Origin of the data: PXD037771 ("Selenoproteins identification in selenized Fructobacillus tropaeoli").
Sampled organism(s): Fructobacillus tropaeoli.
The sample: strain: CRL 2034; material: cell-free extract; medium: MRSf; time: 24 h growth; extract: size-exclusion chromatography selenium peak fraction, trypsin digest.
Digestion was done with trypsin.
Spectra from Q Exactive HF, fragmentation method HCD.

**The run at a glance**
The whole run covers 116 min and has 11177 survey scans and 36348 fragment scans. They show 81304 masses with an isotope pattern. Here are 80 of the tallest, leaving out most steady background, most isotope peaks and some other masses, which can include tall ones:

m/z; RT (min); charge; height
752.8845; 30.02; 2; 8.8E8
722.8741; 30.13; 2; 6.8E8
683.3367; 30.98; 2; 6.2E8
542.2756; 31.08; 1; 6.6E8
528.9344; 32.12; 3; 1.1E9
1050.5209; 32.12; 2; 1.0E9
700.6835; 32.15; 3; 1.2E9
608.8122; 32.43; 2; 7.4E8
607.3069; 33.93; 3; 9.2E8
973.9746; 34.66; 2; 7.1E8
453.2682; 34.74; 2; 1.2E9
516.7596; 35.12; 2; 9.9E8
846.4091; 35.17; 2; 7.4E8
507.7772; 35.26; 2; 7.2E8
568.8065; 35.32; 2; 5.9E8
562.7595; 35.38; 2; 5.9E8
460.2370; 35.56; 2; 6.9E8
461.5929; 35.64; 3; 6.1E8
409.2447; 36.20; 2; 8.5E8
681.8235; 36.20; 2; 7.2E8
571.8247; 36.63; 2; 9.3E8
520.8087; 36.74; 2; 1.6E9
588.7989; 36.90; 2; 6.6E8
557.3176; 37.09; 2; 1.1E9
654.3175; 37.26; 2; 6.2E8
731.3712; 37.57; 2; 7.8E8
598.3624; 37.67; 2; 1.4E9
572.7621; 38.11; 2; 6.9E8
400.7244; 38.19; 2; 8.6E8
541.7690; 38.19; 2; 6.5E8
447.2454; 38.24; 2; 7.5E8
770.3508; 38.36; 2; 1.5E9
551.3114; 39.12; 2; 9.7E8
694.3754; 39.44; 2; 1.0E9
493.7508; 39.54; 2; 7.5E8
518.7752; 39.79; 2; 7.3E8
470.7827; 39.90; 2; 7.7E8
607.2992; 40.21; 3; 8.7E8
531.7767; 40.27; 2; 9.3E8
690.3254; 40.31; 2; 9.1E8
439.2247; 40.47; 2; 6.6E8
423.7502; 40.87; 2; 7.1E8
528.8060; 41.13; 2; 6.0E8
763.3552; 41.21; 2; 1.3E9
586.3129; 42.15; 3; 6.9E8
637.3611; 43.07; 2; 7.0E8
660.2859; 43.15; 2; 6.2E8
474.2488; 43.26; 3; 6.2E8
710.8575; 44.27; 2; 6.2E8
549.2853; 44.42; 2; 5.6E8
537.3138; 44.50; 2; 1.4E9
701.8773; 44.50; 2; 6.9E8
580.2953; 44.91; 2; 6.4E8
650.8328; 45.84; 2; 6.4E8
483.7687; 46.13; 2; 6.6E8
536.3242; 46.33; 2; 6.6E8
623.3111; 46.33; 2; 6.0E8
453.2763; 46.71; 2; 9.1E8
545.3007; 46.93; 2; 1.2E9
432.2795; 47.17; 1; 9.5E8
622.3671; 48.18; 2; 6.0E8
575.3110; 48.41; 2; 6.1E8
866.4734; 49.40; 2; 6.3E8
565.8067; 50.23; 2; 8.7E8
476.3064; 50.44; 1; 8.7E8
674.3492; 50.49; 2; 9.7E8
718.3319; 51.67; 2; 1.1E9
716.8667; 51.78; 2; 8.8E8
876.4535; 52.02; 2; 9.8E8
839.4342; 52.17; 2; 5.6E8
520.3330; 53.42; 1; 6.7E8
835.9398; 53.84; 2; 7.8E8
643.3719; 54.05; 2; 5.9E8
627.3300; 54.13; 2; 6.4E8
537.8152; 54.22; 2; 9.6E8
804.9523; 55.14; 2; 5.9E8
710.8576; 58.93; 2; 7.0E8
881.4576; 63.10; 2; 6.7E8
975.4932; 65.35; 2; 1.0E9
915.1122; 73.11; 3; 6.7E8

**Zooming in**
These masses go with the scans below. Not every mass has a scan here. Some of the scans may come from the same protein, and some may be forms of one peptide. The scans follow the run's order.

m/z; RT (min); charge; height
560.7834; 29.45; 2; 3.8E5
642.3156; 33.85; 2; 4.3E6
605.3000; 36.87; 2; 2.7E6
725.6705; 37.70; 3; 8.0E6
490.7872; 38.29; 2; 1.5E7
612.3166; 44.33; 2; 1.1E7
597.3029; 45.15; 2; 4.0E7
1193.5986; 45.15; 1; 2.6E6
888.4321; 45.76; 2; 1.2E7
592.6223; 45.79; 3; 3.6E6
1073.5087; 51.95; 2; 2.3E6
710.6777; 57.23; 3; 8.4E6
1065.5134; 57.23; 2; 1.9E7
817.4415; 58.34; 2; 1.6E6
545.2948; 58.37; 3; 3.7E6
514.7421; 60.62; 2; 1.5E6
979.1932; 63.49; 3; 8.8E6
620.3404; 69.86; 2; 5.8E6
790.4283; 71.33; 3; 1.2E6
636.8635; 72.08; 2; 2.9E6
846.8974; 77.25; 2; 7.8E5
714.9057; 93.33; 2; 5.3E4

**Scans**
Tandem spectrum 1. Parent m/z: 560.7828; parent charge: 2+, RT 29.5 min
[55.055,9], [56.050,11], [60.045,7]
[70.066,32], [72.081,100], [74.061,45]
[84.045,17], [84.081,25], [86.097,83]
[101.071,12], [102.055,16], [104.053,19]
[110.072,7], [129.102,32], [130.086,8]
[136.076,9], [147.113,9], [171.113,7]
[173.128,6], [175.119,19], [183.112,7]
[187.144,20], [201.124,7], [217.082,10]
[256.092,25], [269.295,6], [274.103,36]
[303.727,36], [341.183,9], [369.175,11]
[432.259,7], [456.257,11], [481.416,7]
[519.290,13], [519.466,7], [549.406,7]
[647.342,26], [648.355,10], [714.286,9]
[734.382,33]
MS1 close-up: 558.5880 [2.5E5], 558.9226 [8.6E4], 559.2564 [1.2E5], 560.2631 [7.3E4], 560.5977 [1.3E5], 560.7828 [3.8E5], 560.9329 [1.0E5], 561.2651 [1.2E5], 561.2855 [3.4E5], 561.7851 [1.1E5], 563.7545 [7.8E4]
ID: GDTLSGASSVAR
Est. probability: 99%
From: Rhodanese-related sulfurtransferase (FTRO_0013790, A0A3F3H1D4)
Assigned peaks:
[55.055,9] <?>, [56.050,11] <?>, [60.045,7] <S immonium>
[70.066,32] <?>, [72.081,100] <V immonium>, [74.061,45] <T immonium>
[84.045,17] <?>, [84.081,25] <?>, [86.097,83] <L/I immonium>
[101.071,12] <?>, [102.055,16] <?>, [104.053,19] <?>
[110.072,7] <?>, [129.102,32] <?>, [130.086,8] <?>
[136.076,9] <?>, [147.113,9] <?>, [171.113,7] <int(VA)>
[173.128,6] <int(LS-CO)>, [175.119,19] <y(1)>, [183.112,7] <int(LS-H2O)>
[187.144,20] <?>, [201.124,7] <int(LS)>, [217.082,10] <int(DT)>
[256.092,25] <b(3)-H2O>, [269.295,6] <?>, [274.103,36] <b(3)>
[303.727,36] <?>, [341.183,9] <?>, [369.175,11] <b(4)-H2O>
[432.259,7] <y(4)>, [456.257,11] <?>, [481.416,7] <?>
[519.290,13] <y(5)>, [519.466,7] <?>, [549.406,7] <?>
[647.342,26] <y(7)>, [648.355,10] <?>, [714.286,9] <?>
[734.382,33] <y(8)>

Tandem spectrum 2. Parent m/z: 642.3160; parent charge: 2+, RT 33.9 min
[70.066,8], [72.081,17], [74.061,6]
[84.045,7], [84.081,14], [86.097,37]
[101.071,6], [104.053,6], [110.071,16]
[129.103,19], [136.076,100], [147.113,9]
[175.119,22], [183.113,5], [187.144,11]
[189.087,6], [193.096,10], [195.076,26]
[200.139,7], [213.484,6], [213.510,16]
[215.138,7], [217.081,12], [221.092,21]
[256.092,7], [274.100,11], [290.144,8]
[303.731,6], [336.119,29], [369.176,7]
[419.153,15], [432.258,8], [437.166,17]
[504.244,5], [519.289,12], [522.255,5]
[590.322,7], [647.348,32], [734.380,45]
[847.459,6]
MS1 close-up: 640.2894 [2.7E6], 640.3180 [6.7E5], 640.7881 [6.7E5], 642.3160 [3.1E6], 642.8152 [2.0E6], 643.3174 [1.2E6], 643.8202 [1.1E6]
Relative to scan 1, this peptide measures about 163.07 Da heavier. Shared peaks include that scan's y(1), y(4), y(5), y(7) and y(8). Shifted by that mass: that scan's b(3) to 437.166 (b(4) here).
ID: YGDTLSGASSVAR
Est. probability: 99%
From: Rhodanese-related sulfurtransferase (FTRO_0013790, A0A3F3H1D4)
Assigned peaks:
[70.066,8] <?>, [72.081,17] <V immonium>, [74.061,6] <T immonium>
[84.045,7] <?>, [84.081,14] <?>, [86.097,37] <L/I immonium>
[101.071,6] <?>, [104.053,6] <?>, [110.071,16] <?>
[129.103,19] <?>, [136.076,100] <Y immonium>, [147.113,9] <?>
[175.119,22] <y(1)>, [183.113,5] <?>, [187.144,11] <int(TL-CO)>
[189.087,6] <int(DT-CO)>, [193.096,10] <a(2)>, [195.076,26] <?>
[200.139,7] <?>, [213.484,6] <?>, [213.510,16] <?>
[215.138,7] <int(TL)>, [217.081,12] <int(DT)>, [221.092,21] <b(2)>
[256.092,7] <?>, [274.100,11] <?>, [290.144,8] <?>
[303.731,6] <?>, [336.119,29] <b(3)>, [369.176,7] <?>
[419.153,15] <b(4)-H2O>, [432.258,8] <y(4)>, [437.166,17] <b(4)>
[504.244,5] <?>, [519.289,12] <y(5)>, [522.255,5] <?>
[590.322,7] <y(6)>, [647.348,32] <y(7)>, [734.380,45] <y(8)>
[847.459,6] <y(9)>

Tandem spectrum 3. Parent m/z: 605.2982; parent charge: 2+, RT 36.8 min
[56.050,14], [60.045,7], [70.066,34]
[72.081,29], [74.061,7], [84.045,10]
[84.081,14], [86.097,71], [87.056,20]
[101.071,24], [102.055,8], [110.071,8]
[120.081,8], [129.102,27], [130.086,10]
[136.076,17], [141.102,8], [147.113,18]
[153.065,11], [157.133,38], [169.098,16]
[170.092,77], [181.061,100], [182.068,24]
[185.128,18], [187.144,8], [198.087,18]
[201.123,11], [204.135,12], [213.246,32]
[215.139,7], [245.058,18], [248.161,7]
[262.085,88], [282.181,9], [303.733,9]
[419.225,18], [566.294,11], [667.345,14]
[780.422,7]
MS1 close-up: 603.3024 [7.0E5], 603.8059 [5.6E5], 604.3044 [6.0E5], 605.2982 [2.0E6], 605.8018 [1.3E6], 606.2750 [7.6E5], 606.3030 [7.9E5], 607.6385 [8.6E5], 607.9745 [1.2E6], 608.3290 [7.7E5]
ID: NM(+15.99)PALTFSQGK
Est. probability: 99%
From: Rhodanese-related sulfurtransferase (FTRO_0013790, A0A3F3H1D4)
Assigned peaks:
[56.050,14] <?>, [60.045,7] <S immonium>, [70.066,34] <P immonium>
[72.081,29] <?>, [74.061,7] <T immonium>, [84.045,10] <Q-NH3 immonium>
[84.081,14] <K-NH3 immonium>, [86.097,71] <L/I immonium>, [87.056,20] <a(1)>
[101.071,24] <Q immonium>, [102.055,8] <?>, [110.071,8] <?>
[120.081,8] <F immonium>, [129.102,27] <y(1)-H2O>, [130.086,10] <y(1)-NH3>
[136.076,17] <?>, [141.102,8] <?>, [147.113,18] <y(1)>
[153.065,11] <?>, [157.133,38] <?>, [169.098,16] <?>
[170.092,77] <?>, [181.061,100] <?>, [182.068,24] <?>
[185.128,18] <?>, [187.144,8] <?>, [198.087,18] <b(2)-CH4SO>
[201.123,11] <?>, [204.135,12] <y(2)>, [213.246,32] <?>
[215.139,7] <?>, [245.058,18] <b(2)-NH3>, [248.161,7] <?>
[262.085,88] <b(2)>, [282.181,9] <int(PAL)>, [303.733,9] <?>
[419.225,18] <y(4)>, [566.294,11] <y(5)>, [667.345,14] <y(6)>
[780.422,7] <y(7)>

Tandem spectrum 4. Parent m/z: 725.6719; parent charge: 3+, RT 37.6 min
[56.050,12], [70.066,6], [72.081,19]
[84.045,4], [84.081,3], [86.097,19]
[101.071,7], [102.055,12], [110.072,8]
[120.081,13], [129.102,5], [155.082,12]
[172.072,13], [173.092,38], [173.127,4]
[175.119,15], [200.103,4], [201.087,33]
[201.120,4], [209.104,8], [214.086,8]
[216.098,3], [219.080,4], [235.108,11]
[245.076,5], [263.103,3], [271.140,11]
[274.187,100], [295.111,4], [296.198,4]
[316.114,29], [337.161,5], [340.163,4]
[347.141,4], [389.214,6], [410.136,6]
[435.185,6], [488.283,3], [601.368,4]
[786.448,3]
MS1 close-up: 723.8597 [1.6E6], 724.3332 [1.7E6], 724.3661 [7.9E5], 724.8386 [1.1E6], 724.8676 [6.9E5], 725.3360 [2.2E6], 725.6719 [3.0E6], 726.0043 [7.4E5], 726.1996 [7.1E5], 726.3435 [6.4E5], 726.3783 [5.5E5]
ID: AEDFM(+15.99)AQQAENHGQLVDVR with an M+1 precursor
Est. probability: 90%
From: Rhodanese-related sulfurtransferase (FTRO_0013790, A0A3F3H1D4)
Assigned peaks:
[56.050,12] <?>, [70.066,6] <?>, [72.081,19] <V immonium>
[84.045,4] <E-H2O immonium>, [84.081,3] <?>, [86.097,19] <L/I immonium>
[101.071,7] <Q immonium>, [102.055,12] <E immonium>, [110.072,8] <H immonium>
[120.081,13] <F immonium>, [129.102,5] <?>, [155.082,12] <?>
[172.072,13] <?>, [173.092,38] <a(2)>, [173.127,4] <?>
[175.119,15] <y(1)>, [200.103,4] <int(AQ)>, [201.087,33] <b(2)>
[201.120,4] <?>, [209.104,8] <?>, [214.086,8] <?>
[216.098,3] <?>, [219.080,4] <int(M(+15.99)A)>, [235.108,11] <int(DF-CO)>
[245.076,5] <int(ED)>, [263.103,3] <int(DF)>, [271.140,11] <?>
[274.187,100] <y(2)>, [295.111,4] <int(FM(+15.99))>, [296.198,4] <?>
[316.114,29] <b(3)>, [337.161,5] <?>, [340.163,4] <?>
[347.141,4] <int(M(+15.99)AQ)>, [389.214,6] <y(3)>, [410.136,6] <int(DFM(+15.99))>
[435.185,6] <?>, [488.283,3] <y(4)>, [601.368,4] <y(5)>
[786.448,3] <y(7)>

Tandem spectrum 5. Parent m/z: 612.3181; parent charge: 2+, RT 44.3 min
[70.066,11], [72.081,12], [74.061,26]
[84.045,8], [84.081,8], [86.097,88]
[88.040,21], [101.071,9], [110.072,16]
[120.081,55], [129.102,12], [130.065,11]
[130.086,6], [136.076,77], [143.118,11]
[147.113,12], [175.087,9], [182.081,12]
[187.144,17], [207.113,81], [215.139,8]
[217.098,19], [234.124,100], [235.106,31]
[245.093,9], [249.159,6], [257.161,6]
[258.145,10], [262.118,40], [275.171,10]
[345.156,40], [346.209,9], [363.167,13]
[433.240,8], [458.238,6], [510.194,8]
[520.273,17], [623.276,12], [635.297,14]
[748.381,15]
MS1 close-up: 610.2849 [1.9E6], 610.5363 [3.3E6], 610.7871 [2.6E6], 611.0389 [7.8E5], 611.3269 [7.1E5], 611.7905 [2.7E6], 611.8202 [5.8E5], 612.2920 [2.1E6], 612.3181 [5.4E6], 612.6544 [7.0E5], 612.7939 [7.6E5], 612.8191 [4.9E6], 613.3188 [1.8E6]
ID: NFTILDSSAQK
Est. probability: 99%
From: ATP-dependent DNA helicase (pcrA, A0A3F3H0D4)
Assigned peaks:
[70.066,11] <?>, [72.081,12] <?>, [74.061,26] <T immonium>
[84.045,8] <Q-NH3 immonium>, [84.081,8] <K-NH3 immonium>, [86.097,88] <L/I immonium>
[88.040,21] <D immonium>, [101.071,9] <Q immonium>, [110.072,16] <?>
[120.081,55] <F immonium>, [129.102,12] <y(1)-H2O>, [130.065,11] <?>
[130.086,6] <y(1)-NH3>, [136.076,77] <?>, [143.118,11] <?>
[147.113,12] <y(1)>, [175.087,9] <?>, [182.081,12] <?>
[187.144,17] <int(TI-CO)>, [207.113,81] <?>, [215.139,8] <int(TI)>
[217.098,19] <?>, [234.124,100] <a(2)>, [235.106,31] <?>
[245.093,9] <b(2)-NH3>, [249.159,6] <?>, [257.161,6] <y(2)-H2O>
[258.145,10] <y(2)-NH3>, [262.118,40] <b(2)>, [275.171,10] <y(2)>
[345.156,40] <b(3)-H2O>, [346.209,9] <y(3)>, [363.167,13] <b(3)>
[433.240,8] <y(4)>, [458.238,6] <b(4)-H2O>, [510.194,8] <?>
[520.273,17] <y(5)>, [623.276,12] <?>, [635.297,14] <y(6)>
[748.381,15] <y(7)>

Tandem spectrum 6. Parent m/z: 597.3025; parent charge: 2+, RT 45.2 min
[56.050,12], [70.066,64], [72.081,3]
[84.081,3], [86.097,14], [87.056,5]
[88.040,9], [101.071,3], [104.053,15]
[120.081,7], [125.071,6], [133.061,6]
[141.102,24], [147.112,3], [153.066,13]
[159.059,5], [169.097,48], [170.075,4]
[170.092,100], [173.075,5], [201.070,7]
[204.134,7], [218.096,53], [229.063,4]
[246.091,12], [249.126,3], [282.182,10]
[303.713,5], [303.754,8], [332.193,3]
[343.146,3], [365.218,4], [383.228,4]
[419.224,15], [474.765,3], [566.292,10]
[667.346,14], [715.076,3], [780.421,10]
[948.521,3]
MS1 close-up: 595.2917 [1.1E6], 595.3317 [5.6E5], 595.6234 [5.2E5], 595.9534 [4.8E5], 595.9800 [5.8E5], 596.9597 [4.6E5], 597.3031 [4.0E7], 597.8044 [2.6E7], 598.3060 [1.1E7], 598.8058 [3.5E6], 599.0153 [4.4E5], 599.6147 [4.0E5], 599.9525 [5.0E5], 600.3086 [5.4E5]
Relative to scan 3, the neutral mass is about 15.99 Da lighter. Shared peaks include that scan's y(1), y(2), y(4), y(5), y(6) and y(7). Moved by the same mass: that scan's b(2) to 246.091.
ID: NMPALTFSQGK
Est. probability: 99%
From: Rhodanese-related sulfurtransferase (FTRO_0013790, A0A3F3H1D4)
Assigned peaks:
[56.050,12] <?>, [70.066,64] <P immonium>, [72.081,3] <?>
[84.081,3] <K-NH3 immonium>, [86.097,14] <L/I immonium>, [87.056,5] <a(1)>
[88.040,9] <?>, [101.071,3] <Q immonium>, [104.053,15] <M immonium>
[120.081,7] <F immonium>, [125.071,6] <?>, [133.061,6] <?>
[141.102,24] <int(PA-CO)>, [147.112,3] <y(1)>, [153.066,13] <?>
[159.059,5] <?>, [169.097,48] <int(PA)>, [170.075,4] <?>
[170.092,100] <?>, [173.075,5] <?>, [201.070,7] <?>
[204.134,7] <y(2)>, [218.096,53] <a(2)>, [229.063,4] <b(2)-NH3>
[246.091,12] <b(2)>, [249.126,3] <int(TF)>, [282.182,10] <int(PAL)>
[303.713,5] <?>, [303.754,8] <?>, [332.193,3] <y(3)>
[343.146,3] <b(3)>, [365.218,4] <?>, [383.228,4] <int(PALT)>
[419.224,15] <y(4)>, [474.765,3] <y(9)++>, [566.292,10] <y(5)>
[667.346,14] <y(6)>, [715.076,3] <?>, [780.421,10] <y(7)>
[948.521,3] <y(9)>

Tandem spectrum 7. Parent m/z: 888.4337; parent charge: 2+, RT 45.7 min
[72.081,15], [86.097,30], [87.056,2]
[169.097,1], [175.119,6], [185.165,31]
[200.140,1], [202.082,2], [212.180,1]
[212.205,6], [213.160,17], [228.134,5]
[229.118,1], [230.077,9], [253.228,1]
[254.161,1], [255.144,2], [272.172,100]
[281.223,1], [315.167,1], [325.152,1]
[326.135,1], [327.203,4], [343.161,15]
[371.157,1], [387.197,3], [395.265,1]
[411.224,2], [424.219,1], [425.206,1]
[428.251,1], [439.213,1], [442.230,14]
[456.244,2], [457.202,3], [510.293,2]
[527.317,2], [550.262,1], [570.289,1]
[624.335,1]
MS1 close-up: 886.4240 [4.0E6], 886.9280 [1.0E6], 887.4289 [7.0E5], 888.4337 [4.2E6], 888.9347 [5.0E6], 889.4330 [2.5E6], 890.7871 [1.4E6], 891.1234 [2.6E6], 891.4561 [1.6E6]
ID: VINDLNLDSNQYDPR
Est. probability: 99%
From: ATP-dependent DNA helicase (pcrA, A0A3F3H0D4)
Assigned peaks:
[72.081,15] <V immonium>, [86.097,30] <L/I immonium>, [87.056,2] <N immonium>
[169.097,1] <?>, [175.119,6] <y(1)>, [185.165,31] <a(2)>
[200.140,1] <int(IN-CO)>, [202.082,2] <int(SN)>, [212.180,1] <?>
[212.205,6] <?>, [213.160,17] <b(2)>, [228.134,5] <int(IN)>
[229.118,1] <int(DL)>, [230.077,9] <int(ND)>, [253.228,1] <?>
[254.161,1] <y(2)-H2O>, [255.144,2] <y(2)-NH3>, [272.172,100] <y(2)>
[281.223,1] <?>, [315.167,1] <?>, [325.152,1] <?>
[326.135,1] <?>, [327.203,4] <b(3)>, [343.161,15] <int(IND)>
[371.157,1] <?>, [387.197,3] <y(3)>, [395.265,1] <?>
[411.224,2] <?>, [424.219,1] <b(4)-H2O>, [425.206,1] <b(4)-NH3>
[428.251,1] <?>, [439.213,1] <?>, [442.230,14] <b(4)>
[456.244,2] <int(INDL)>, [457.202,3] <int(NDLN)>, [510.293,2] <?>
[527.317,2] <?>, [550.262,1] <y(4)>, [570.289,1] <?>
[624.335,1] <?>

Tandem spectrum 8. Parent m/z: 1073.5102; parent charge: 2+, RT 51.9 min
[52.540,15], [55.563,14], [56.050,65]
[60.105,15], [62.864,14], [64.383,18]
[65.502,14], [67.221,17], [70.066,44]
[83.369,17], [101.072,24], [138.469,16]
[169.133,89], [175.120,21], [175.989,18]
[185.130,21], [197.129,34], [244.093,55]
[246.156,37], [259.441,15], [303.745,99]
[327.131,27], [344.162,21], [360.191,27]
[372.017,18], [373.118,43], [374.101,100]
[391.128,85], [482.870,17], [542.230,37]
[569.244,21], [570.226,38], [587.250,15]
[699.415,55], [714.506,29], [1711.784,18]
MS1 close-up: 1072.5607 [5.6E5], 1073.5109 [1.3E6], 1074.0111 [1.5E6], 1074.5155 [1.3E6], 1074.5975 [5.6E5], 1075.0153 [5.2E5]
ID: QDM(+15.99)PVYLYGDTLSGASSVAR
Est. probability: 90%
From: Rhodanese-related sulfurtransferase (FTRO_0013790, A0A3F3H1D4)
Assigned peaks:
[52.540,15] <?>, [55.563,14] <?>, [56.050,65] <?>
[60.105,15] <?>, [62.864,14] <?>, [64.383,18] <?>
[65.502,14] <?>, [67.221,17] <?>, [70.066,44] <P immonium>
[83.369,17] <?>, [101.072,24] <a(1)>, [138.469,16] <?>
[169.133,89] <?>, [175.120,21] <y(1)>, [175.989,18] <?>
[185.130,21] <?>, [197.129,34] <?>, [244.093,55] <b(2)>
[246.156,37] <y(2)>, [259.441,15] <?>, [303.745,99] <?>
[327.131,27] <b(3)-CH4SO>, [344.162,21] <int(M(+15.99)PV)>, [360.191,27] <int(PVY)>
[372.017,18] <?>, [373.118,43] <b(3)-H2O>, [374.101,100] <b(3)-NH3>
[391.128,85] <b(3)>, [482.870,17] <?>, [542.230,37] <?>
[569.244,21] <b(5)-H2O>, [570.226,38] <b(5)-NH3>, [587.250,15] <b(5)>
[699.415,55] <?>, [714.506,29] <?>, [1711.784,18] <?>

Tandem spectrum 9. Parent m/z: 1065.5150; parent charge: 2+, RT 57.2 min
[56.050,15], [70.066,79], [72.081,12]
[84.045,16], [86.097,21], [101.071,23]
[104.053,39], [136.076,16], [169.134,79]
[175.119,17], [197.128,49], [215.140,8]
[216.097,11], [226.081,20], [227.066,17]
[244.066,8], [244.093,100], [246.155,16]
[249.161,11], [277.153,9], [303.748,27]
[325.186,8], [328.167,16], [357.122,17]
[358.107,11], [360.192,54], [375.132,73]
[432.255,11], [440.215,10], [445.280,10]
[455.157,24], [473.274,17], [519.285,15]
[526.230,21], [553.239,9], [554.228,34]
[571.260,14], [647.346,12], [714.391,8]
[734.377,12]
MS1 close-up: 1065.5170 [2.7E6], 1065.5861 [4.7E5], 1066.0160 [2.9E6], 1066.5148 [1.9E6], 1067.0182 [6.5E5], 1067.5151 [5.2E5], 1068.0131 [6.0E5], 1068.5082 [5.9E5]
Relative to scan 8, this peptide measures about 15.99 Da lighter. Recurring here: scan 8's b(2), y(1) and y(2). Moved by the same mass: scan 8's b(3) to 375.132.
ID: QDMPVYLYGDTLSGASSVAR
Est. probability: 90%
From: Rhodanese-related sulfurtransferase (FTRO_0013790, A0A3F3H1D4)
Assigned peaks:
[56.050,15] <?>, [70.066,79] <P immonium>, [72.081,12] <V immonium>
[84.045,16] <Q-NH3 immonium>, [86.097,21] <L/I immonium>, [101.071,23] <a(1)>
[104.053,39] <M immonium>, [136.076,16] <Y immonium>, [169.134,79] <int(PV-CO)>
[175.119,17] <y(1)>, [197.128,49] <int(PV)>, [215.140,8] <int(TL)>
[216.097,11] <a(2)>, [226.081,20] <b(2)-H2O>, [227.066,17] <b(2)-NH3>
[244.066,8] <?>, [244.093,100] <b(2)>, [246.155,16] <y(2)>
[249.161,11] <int(YL-CO)>, [277.153,9] <int(YL)>, [303.748,27] <?>
[325.186,8] <?>, [328.167,16] <int(MPV)>, [357.122,17] <b(3)-H2O>
[358.107,11] <b(3)-NH3>, [360.192,54] <int(PVY)>, [375.132,73] <b(3)>
[432.255,11] <y(4)>, [440.215,10] <int(YLY)>, [445.280,10] <?>
[455.157,24] <b(4)-NH3>, [473.274,17] <int(PVYL)>, [519.285,15] <y(5)>
[526.230,21] <?>, [553.239,9] <b(5)-H2O>, [554.228,34] <b(5)-NH3>
[571.260,14] <?>, [647.346,12] <y(7)>, [714.391,8] <?>
[734.377,12] <y(8)>

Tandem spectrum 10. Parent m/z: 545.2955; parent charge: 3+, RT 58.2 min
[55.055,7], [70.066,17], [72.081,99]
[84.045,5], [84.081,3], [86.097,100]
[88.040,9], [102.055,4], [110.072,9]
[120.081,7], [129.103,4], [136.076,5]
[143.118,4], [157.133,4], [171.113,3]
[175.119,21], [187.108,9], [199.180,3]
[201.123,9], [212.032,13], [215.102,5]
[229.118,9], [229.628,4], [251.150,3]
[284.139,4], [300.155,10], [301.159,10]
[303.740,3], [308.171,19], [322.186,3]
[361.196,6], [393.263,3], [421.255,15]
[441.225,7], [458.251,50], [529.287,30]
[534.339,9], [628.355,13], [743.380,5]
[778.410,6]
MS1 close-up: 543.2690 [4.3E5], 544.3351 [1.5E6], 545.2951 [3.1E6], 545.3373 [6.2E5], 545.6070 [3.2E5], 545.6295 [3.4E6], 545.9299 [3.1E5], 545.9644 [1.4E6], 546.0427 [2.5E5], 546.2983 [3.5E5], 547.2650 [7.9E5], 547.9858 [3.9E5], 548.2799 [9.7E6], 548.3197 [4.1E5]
ID: VAHLIEDLDVAPWR
Est. probability: 99%
From: ATP-dependent DNA helicase (pcrA, A0A3F3H0D4)
Assigned peaks:
[55.055,7] <?>, [70.066,17] <P immonium>, [72.081,99] <V immonium>
[84.045,5] <E-H2O immonium>, [84.081,3] <?>, [86.097,100] <L/I immonium>
[88.040,9] <D immonium>, [102.055,4] <E immonium>, [110.072,9] <H immonium>
[120.081,7] <?>, [129.103,4] <?>, [136.076,5] <?>
[143.118,4] <a(2)>, [157.133,4] <?>, [171.113,3] <b(2)>
[175.119,21] <y(1)>, [187.108,9] <int(DV-CO)>, [199.180,3] <?>
[201.123,9] <int(DL-CO)>, [212.032,13] <?>, [215.102,5] <int(DV)>
[229.118,9] <int(DL)>, [229.628,4] <y(3)++>, [251.150,3] <int(HL)>
[284.139,4] <int(PW)>, [300.155,10] <?>, [301.159,10] <?>
[303.740,3] <?>, [308.171,19] <b(3)>, [322.186,3] <int(AHL)>
[361.196,6] <y(2)>, [393.263,3] <a(4)>, [421.255,15] <b(4)>
[441.225,7] <y(3)-NH3>, [458.251,50] <y(3)>, [529.287,30] <y(4)>
[534.339,9] <b(5)>, [628.355,13] <y(5)>, [743.380,5] <y(6)>
[778.410,6] <b(7)>

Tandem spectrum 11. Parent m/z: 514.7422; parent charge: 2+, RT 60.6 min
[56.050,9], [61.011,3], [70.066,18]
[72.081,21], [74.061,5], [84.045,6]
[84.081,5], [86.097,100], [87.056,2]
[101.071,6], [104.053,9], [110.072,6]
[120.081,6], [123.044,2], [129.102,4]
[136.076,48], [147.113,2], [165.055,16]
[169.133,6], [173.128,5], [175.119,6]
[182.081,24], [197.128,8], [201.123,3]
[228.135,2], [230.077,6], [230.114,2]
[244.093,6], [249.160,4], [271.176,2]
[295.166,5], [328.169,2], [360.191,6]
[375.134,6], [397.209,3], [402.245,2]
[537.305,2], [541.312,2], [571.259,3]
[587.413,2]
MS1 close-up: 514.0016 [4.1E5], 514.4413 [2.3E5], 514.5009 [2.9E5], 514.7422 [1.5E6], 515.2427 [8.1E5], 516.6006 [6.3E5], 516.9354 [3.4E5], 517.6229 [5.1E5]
ID: QDMPVYLY
Est. probability: 55%
From: Rhodanese-related sulfurtransferase (FTRO_0013790, A0A3F3H1D4), if the peptide is right
Assigned peaks:
[56.050,9] <?>, [61.011,3] <?>, [70.066,18] <P immonium>
[72.081,21] <V immonium>, [74.061,5] <?>, [84.045,6] <Q-NH3 immonium>
[84.081,5] <?>, [86.097,100] <L/I immonium>, [87.056,2] <?>
[101.071,6] <a(1)>, [104.053,9] <M immonium>, [110.072,6] <?>
[120.081,6] <?>, [123.044,2] <?>, [129.102,4] <?>
[136.076,48] <Y immonium>, [147.113,2] <?>, [165.055,16] <?>
[169.133,6] <int(PV-CO)>, [173.128,5] <?>, [175.119,6] <?>
[182.081,24] <y(1)>, [197.128,8] <int(PV)>, [201.123,3] <?>
[228.135,2] <?>, [230.077,6] <?>, [230.114,2] <?>
[244.093,6] <b(2)>, [249.160,4] <?>, [271.176,2] <?>
[295.166,5] <y(2)>, [328.169,2] <int(MPV)>, [360.191,6] <int(PVY)>
[375.134,6] <b(3)>, [397.209,3] <?>, [402.245,2] <?>
[537.305,2] <?>, [541.312,2] <?>, [571.259,3] <b(5)>
[587.413,2] <?>

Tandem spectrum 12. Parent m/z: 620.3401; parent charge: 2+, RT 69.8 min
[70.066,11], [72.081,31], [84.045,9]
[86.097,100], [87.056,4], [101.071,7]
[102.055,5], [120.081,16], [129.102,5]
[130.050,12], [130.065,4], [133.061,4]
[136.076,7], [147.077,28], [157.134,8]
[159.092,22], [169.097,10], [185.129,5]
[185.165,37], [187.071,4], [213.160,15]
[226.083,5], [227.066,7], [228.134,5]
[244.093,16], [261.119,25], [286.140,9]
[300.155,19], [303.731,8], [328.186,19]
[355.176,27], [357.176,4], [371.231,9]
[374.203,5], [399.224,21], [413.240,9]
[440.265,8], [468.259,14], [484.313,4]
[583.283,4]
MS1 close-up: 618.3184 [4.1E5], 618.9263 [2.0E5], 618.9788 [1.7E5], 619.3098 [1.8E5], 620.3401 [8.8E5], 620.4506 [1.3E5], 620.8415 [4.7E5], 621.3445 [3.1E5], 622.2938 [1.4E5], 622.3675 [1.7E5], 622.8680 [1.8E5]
ID: LVDALPAWLNQ
Est. probability: 99%
From: dITP/XTP pyrophosphatase (FTRO_0013420, A0A3F3GXC1)
Assigned peaks:
[70.066,11] <P immonium>, [72.081,31] <V immonium>, [84.045,9] <Q-NH3 immonium>
[86.097,100] <L/I immonium>, [87.056,4] <N immonium>, [101.071,7] <Q immonium>
[102.055,5] <?>, [120.081,16] <?>, [129.102,5] <?>
[130.050,12] <y(1)-NH3>, [130.065,4] <?>, [133.061,4] <?>
[136.076,7] <?>, [147.077,28] <y(1)>, [157.134,8] <int(AL-CO)>
[159.092,22] <W immonium>, [169.097,10] <int(PA)>, [185.129,5] <int(AL)>
[185.165,37] <a(2)>, [187.071,4] <int(DA)>, [213.160,15] <b(2)>
[226.083,5] <?>, [227.066,7] <?>, [228.134,5] <int(LN)>
[244.093,16] <y(2)-NH3>, [261.119,25] <y(2)>, [286.140,9] <int(VDA)>
[300.155,19] <int(DAL)>, [303.731,8] <?>, [328.186,19] <b(3)>
[355.176,27] <int(PAW)>, [357.176,4] <y(3)-NH3>, [371.231,9] <a(4)>
[374.203,5] <y(3)>, [399.224,21] <b(4)>, [413.240,9] <?>
[440.265,8] <?>, [468.259,14] <int(LPAW)>, [484.313,4] <?>
[583.283,4] <?>

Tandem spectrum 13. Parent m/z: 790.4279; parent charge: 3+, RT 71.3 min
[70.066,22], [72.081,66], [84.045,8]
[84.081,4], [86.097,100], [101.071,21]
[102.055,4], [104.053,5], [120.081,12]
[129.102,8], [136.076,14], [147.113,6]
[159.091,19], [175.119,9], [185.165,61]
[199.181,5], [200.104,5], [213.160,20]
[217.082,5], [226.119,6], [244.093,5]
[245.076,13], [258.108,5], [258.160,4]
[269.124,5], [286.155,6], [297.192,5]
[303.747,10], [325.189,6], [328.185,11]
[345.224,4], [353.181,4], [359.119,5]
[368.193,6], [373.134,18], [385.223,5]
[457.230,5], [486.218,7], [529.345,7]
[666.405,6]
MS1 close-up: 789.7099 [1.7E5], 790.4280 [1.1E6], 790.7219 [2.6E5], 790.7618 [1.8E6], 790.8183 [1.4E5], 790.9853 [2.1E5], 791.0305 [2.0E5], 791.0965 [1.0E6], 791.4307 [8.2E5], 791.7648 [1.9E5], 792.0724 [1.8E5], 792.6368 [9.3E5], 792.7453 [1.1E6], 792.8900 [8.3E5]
ID: LVDEQLAQSVWVSTFHALAVR
Est. probability: 90%
From: ATP-dependent DNA helicase (pcrA, A0A3F3H0D4)
Assigned peaks:
[70.066,22] <?>, [72.081,66] <V immonium>, [84.045,8] <E-H2O immonium>
[84.081,4] <?>, [86.097,100] <L/I immonium>, [101.071,21] <Q immonium>
[102.055,4] <E immonium>, [104.053,5] <?>, [120.081,12] <F immonium>
[129.102,8] <?>, [136.076,14] <?>, [147.113,6] <?>
[159.091,19] <W immonium>, [175.119,9] <y(1)>, [185.165,61] <a(2)>
[199.181,5] <?>, [200.104,5] <int(AQ)>, [213.160,20] <b(2)>
[217.082,5] <int(DE-CO)>, [226.119,6] <?>, [244.093,5] <?>
[245.076,13] <int(DE)>, [258.108,5] <int(EQ)>, [258.160,4] <int(VW-CO)>
[269.124,5] <?>, [286.155,6] <int(VW)>, [297.192,5] <?>
[303.747,10] <?>, [325.189,6] <y(6)-NH3++>, [328.185,11] <b(3)>
[345.224,4] <y(3)>, [353.181,4] <?>, [359.119,5] <?>
[368.193,6] <?>, [373.134,18] <int(DEQ)>, [385.223,5] <int(VWV)>
[457.230,5] <b(4)>, [486.218,7] <int(DEQL)>, [529.345,7] <y(5)>
[666.405,6] <y(6)>

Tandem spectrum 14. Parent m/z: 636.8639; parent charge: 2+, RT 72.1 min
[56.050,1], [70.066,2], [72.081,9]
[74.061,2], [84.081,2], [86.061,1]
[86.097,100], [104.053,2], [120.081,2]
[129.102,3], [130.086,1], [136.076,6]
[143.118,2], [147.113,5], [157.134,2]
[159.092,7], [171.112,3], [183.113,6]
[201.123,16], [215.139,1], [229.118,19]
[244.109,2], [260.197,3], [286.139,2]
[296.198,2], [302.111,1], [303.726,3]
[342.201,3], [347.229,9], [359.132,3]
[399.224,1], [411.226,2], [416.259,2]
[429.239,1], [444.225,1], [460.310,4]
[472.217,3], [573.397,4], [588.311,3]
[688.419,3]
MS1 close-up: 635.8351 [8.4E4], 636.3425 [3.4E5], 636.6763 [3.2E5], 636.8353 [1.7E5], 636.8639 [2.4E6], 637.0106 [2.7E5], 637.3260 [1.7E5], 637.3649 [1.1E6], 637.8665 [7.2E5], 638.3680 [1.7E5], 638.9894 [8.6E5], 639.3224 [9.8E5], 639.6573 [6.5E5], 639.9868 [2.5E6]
ID: LDLGWDILSLK
Est. probability: 99%
From: dITP/XTP pyrophosphatase (FTRO_0013420, A0A3F3GXC1)
Assigned peaks:
[56.050,1] <?>, [70.066,2] <?>, [72.081,9] <?>
[74.061,2] <?>, [84.081,2] <K-NH3 immonium>, [86.061,1] <?>
[86.097,100] <L/I immonium>, [104.053,2] <?>, [120.081,2] <?>
[129.102,3] <y(1)-H2O>, [130.086,1] <y(1)-NH3>, [136.076,6] <?>
[143.118,2] <int(LG-CO)>, [147.113,5] <y(1)>, [157.134,2] <?>
[159.092,7] <W immonium>, [171.112,3] <int(LG)>, [183.113,6] <?>
[201.123,16] <a(2)>, [215.139,1] <?>, [229.118,19] <b(2)>
[244.109,2] <int(GW)>, [260.197,3] <y(2)>, [286.139,2] <int(DLG)>
[296.198,2] <?>, [302.111,1] <int(WD)>, [303.726,3] <?>
[342.201,3] <b(3)>, [347.229,9] <y(3)>, [359.132,3] <int(GWD)>
[399.224,1] <b(4)>, [411.226,2] <?>, [416.259,2] <?>
[429.239,1] <y(7)-NH3++>, [444.225,1] <?>, [460.310,4] <y(4)>
[472.217,3] <int(DLGW)>, [573.397,4] <y(5)>, [588.311,3] <?>
[688.419,3] <y(6)>

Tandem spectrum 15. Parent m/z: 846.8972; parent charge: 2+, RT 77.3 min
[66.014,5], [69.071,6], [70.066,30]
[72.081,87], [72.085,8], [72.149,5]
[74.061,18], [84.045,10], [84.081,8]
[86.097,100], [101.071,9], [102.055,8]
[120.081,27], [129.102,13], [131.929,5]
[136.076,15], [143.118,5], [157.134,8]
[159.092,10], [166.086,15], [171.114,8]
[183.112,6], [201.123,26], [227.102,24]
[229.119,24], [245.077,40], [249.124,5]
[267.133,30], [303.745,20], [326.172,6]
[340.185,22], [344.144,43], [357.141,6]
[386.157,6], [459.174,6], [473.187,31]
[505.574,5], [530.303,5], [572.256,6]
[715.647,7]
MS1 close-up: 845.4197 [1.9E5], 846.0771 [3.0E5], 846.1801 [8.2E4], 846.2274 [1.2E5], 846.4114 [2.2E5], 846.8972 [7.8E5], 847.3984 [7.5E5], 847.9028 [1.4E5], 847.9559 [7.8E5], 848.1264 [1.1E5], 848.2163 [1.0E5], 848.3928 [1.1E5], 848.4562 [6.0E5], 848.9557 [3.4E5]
ID: DLDEVPEIIEDGTTF
Est. probability: 80%
From: dITP/XTP pyrophosphatase (FTRO_0013420, A0A3F3GXC1), if the peptide is right
Assigned peaks:
[66.014,5] <?>, [69.071,6] <?>, [70.066,30] <P immonium>
[72.081,87] <V immonium>, [72.085,8] <?>, [72.149,5] <?>
[74.061,18] <T immonium>, [84.045,10] <E-H2O immonium>, [84.081,8] <?>
[86.097,100] <L/I immonium>, [101.071,9] <?>, [102.055,8] <E immonium>
[120.081,27] <F immonium>, [129.102,13] <?>, [131.929,5] <?>
[136.076,15] <?>, [143.118,5] <?>, [157.134,8] <?>
[159.092,10] <?>, [166.086,15] <y(1)>, [171.114,8] <?>
[183.112,6] <?>, [201.123,26] <a(2)>, [227.102,24] <int(PE)>
[229.119,24] <b(2)>, [245.077,40] <int(DE)>, [249.124,5] <y(2)-H2O>
[267.133,30] <y(2)>, [303.745,20] <?>, [326.172,6] <int(EVP)>
[340.185,22] <int(PEI)>, [344.144,43] <b(3)>, [357.141,6] <?>
[386.157,6] <?>, [459.174,6] <?>, [473.187,31] <b(4)>
[505.574,5] <?>, [530.303,5] <?>, [572.256,6] <b(5)>
[715.647,7] <?>

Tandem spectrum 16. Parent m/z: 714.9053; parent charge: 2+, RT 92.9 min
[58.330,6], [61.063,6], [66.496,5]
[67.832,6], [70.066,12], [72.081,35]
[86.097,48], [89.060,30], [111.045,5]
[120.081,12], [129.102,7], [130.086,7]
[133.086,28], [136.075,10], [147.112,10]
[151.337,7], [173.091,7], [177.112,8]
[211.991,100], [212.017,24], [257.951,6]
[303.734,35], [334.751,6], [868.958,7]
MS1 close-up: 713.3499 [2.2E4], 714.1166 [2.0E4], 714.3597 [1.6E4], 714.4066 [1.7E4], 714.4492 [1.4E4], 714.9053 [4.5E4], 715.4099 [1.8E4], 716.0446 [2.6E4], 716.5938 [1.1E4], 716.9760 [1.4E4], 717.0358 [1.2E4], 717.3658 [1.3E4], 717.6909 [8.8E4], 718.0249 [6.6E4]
ID: none found

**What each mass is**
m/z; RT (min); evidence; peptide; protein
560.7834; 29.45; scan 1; GDTLSGASSVAR; Rhodanese-related sulfurtransferase (A0A3F3H1D4)
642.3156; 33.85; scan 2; YGDTLSGASSVAR; Rhodanese-related sulfurtransferase (A0A3F3H1D4)
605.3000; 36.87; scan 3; NM(+15.99)PALTFSQGK; Rhodanese-related sulfurtransferase (A0A3F3H1D4)
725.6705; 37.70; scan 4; AEDFM(+15.99)AQQAENHGQLVDVR with an M+1 precursor; Rhodanese-related sulfurtransferase (A0A3F3H1D4)
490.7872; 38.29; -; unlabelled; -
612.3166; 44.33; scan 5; NFTILDSSAQK; pcrA
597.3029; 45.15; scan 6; NMPALTFSQGK; Rhodanese-related sulfurtransferase (A0A3F3H1D4)
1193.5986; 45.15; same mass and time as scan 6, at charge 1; NMPALTFSQGK; Rhodanese-related sulfurtransferase (A0A3F3H1D4)
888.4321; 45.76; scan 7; VINDLNLDSNQYDPR; pcrA
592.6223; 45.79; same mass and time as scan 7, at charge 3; VINDLNLDSNQYDPR; pcrA
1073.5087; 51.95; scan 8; QDM(+15.99)PVYLYGDTLSGASSVAR; Rhodanese-related sulfurtransferase (A0A3F3H1D4)
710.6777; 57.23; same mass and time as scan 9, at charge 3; QDMPVYLYGDTLSGASSVAR; Rhodanese-related sulfurtransferase (A0A3F3H1D4)
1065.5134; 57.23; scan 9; QDMPVYLYGDTLSGASSVAR; Rhodanese-related sulfurtransferase (A0A3F3H1D4)
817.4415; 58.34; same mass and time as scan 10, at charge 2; VAHLIEDLDVAPWR; pcrA
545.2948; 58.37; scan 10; VAHLIEDLDVAPWR; pcrA
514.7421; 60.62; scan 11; QDMPVYLY (uncertain); Rhodanese-related sulfurtransferase (A0A3F3H1D4), if the peptide is right
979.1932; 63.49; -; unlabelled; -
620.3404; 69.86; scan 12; LVDALPAWLNQ; dITP/XTP pyrophosphatase (A0A3F3GXC1)
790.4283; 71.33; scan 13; LVDEQLAQSVWVSTFHALAVR; pcrA
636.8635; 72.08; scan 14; LDLGWDILSLK; dITP/XTP pyrophosphatase (A0A3F3GXC1)
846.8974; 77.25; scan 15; DLDEVPEIIEDGTTF (uncertain); dITP/XTP pyrophosphatase (A0A3F3GXC1), if the peptide is right
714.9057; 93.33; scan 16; unlabelled; -

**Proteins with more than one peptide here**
- Scans 1, 2, 3, 4, 6, 8 and 9: 5 peptides of Rhodanese-related sulfurtransferase (FTRO_0013790, A0A3F3H1D4). These scans cover residues 38-56, 71-81 and 86-105 of its 133 residues. Scan 11 may belong here too.
- Scans 5, 7, 10 and 13: 4 peptides of ATP-dependent DNA helicase (pcrA, A0A3F3H0D4). These scans cover residues 43-56, 77-97, 111-121 and 127-141 of its 749 residues.
- Scans 12 and 14: 2 peptides of dITP/XTP pyrophosphatase (FTRO_0013420, A0A3F3GXC1). These scans cover residues 24-34 and 191-201 of its 201 residues. Scan 15 may belong here too.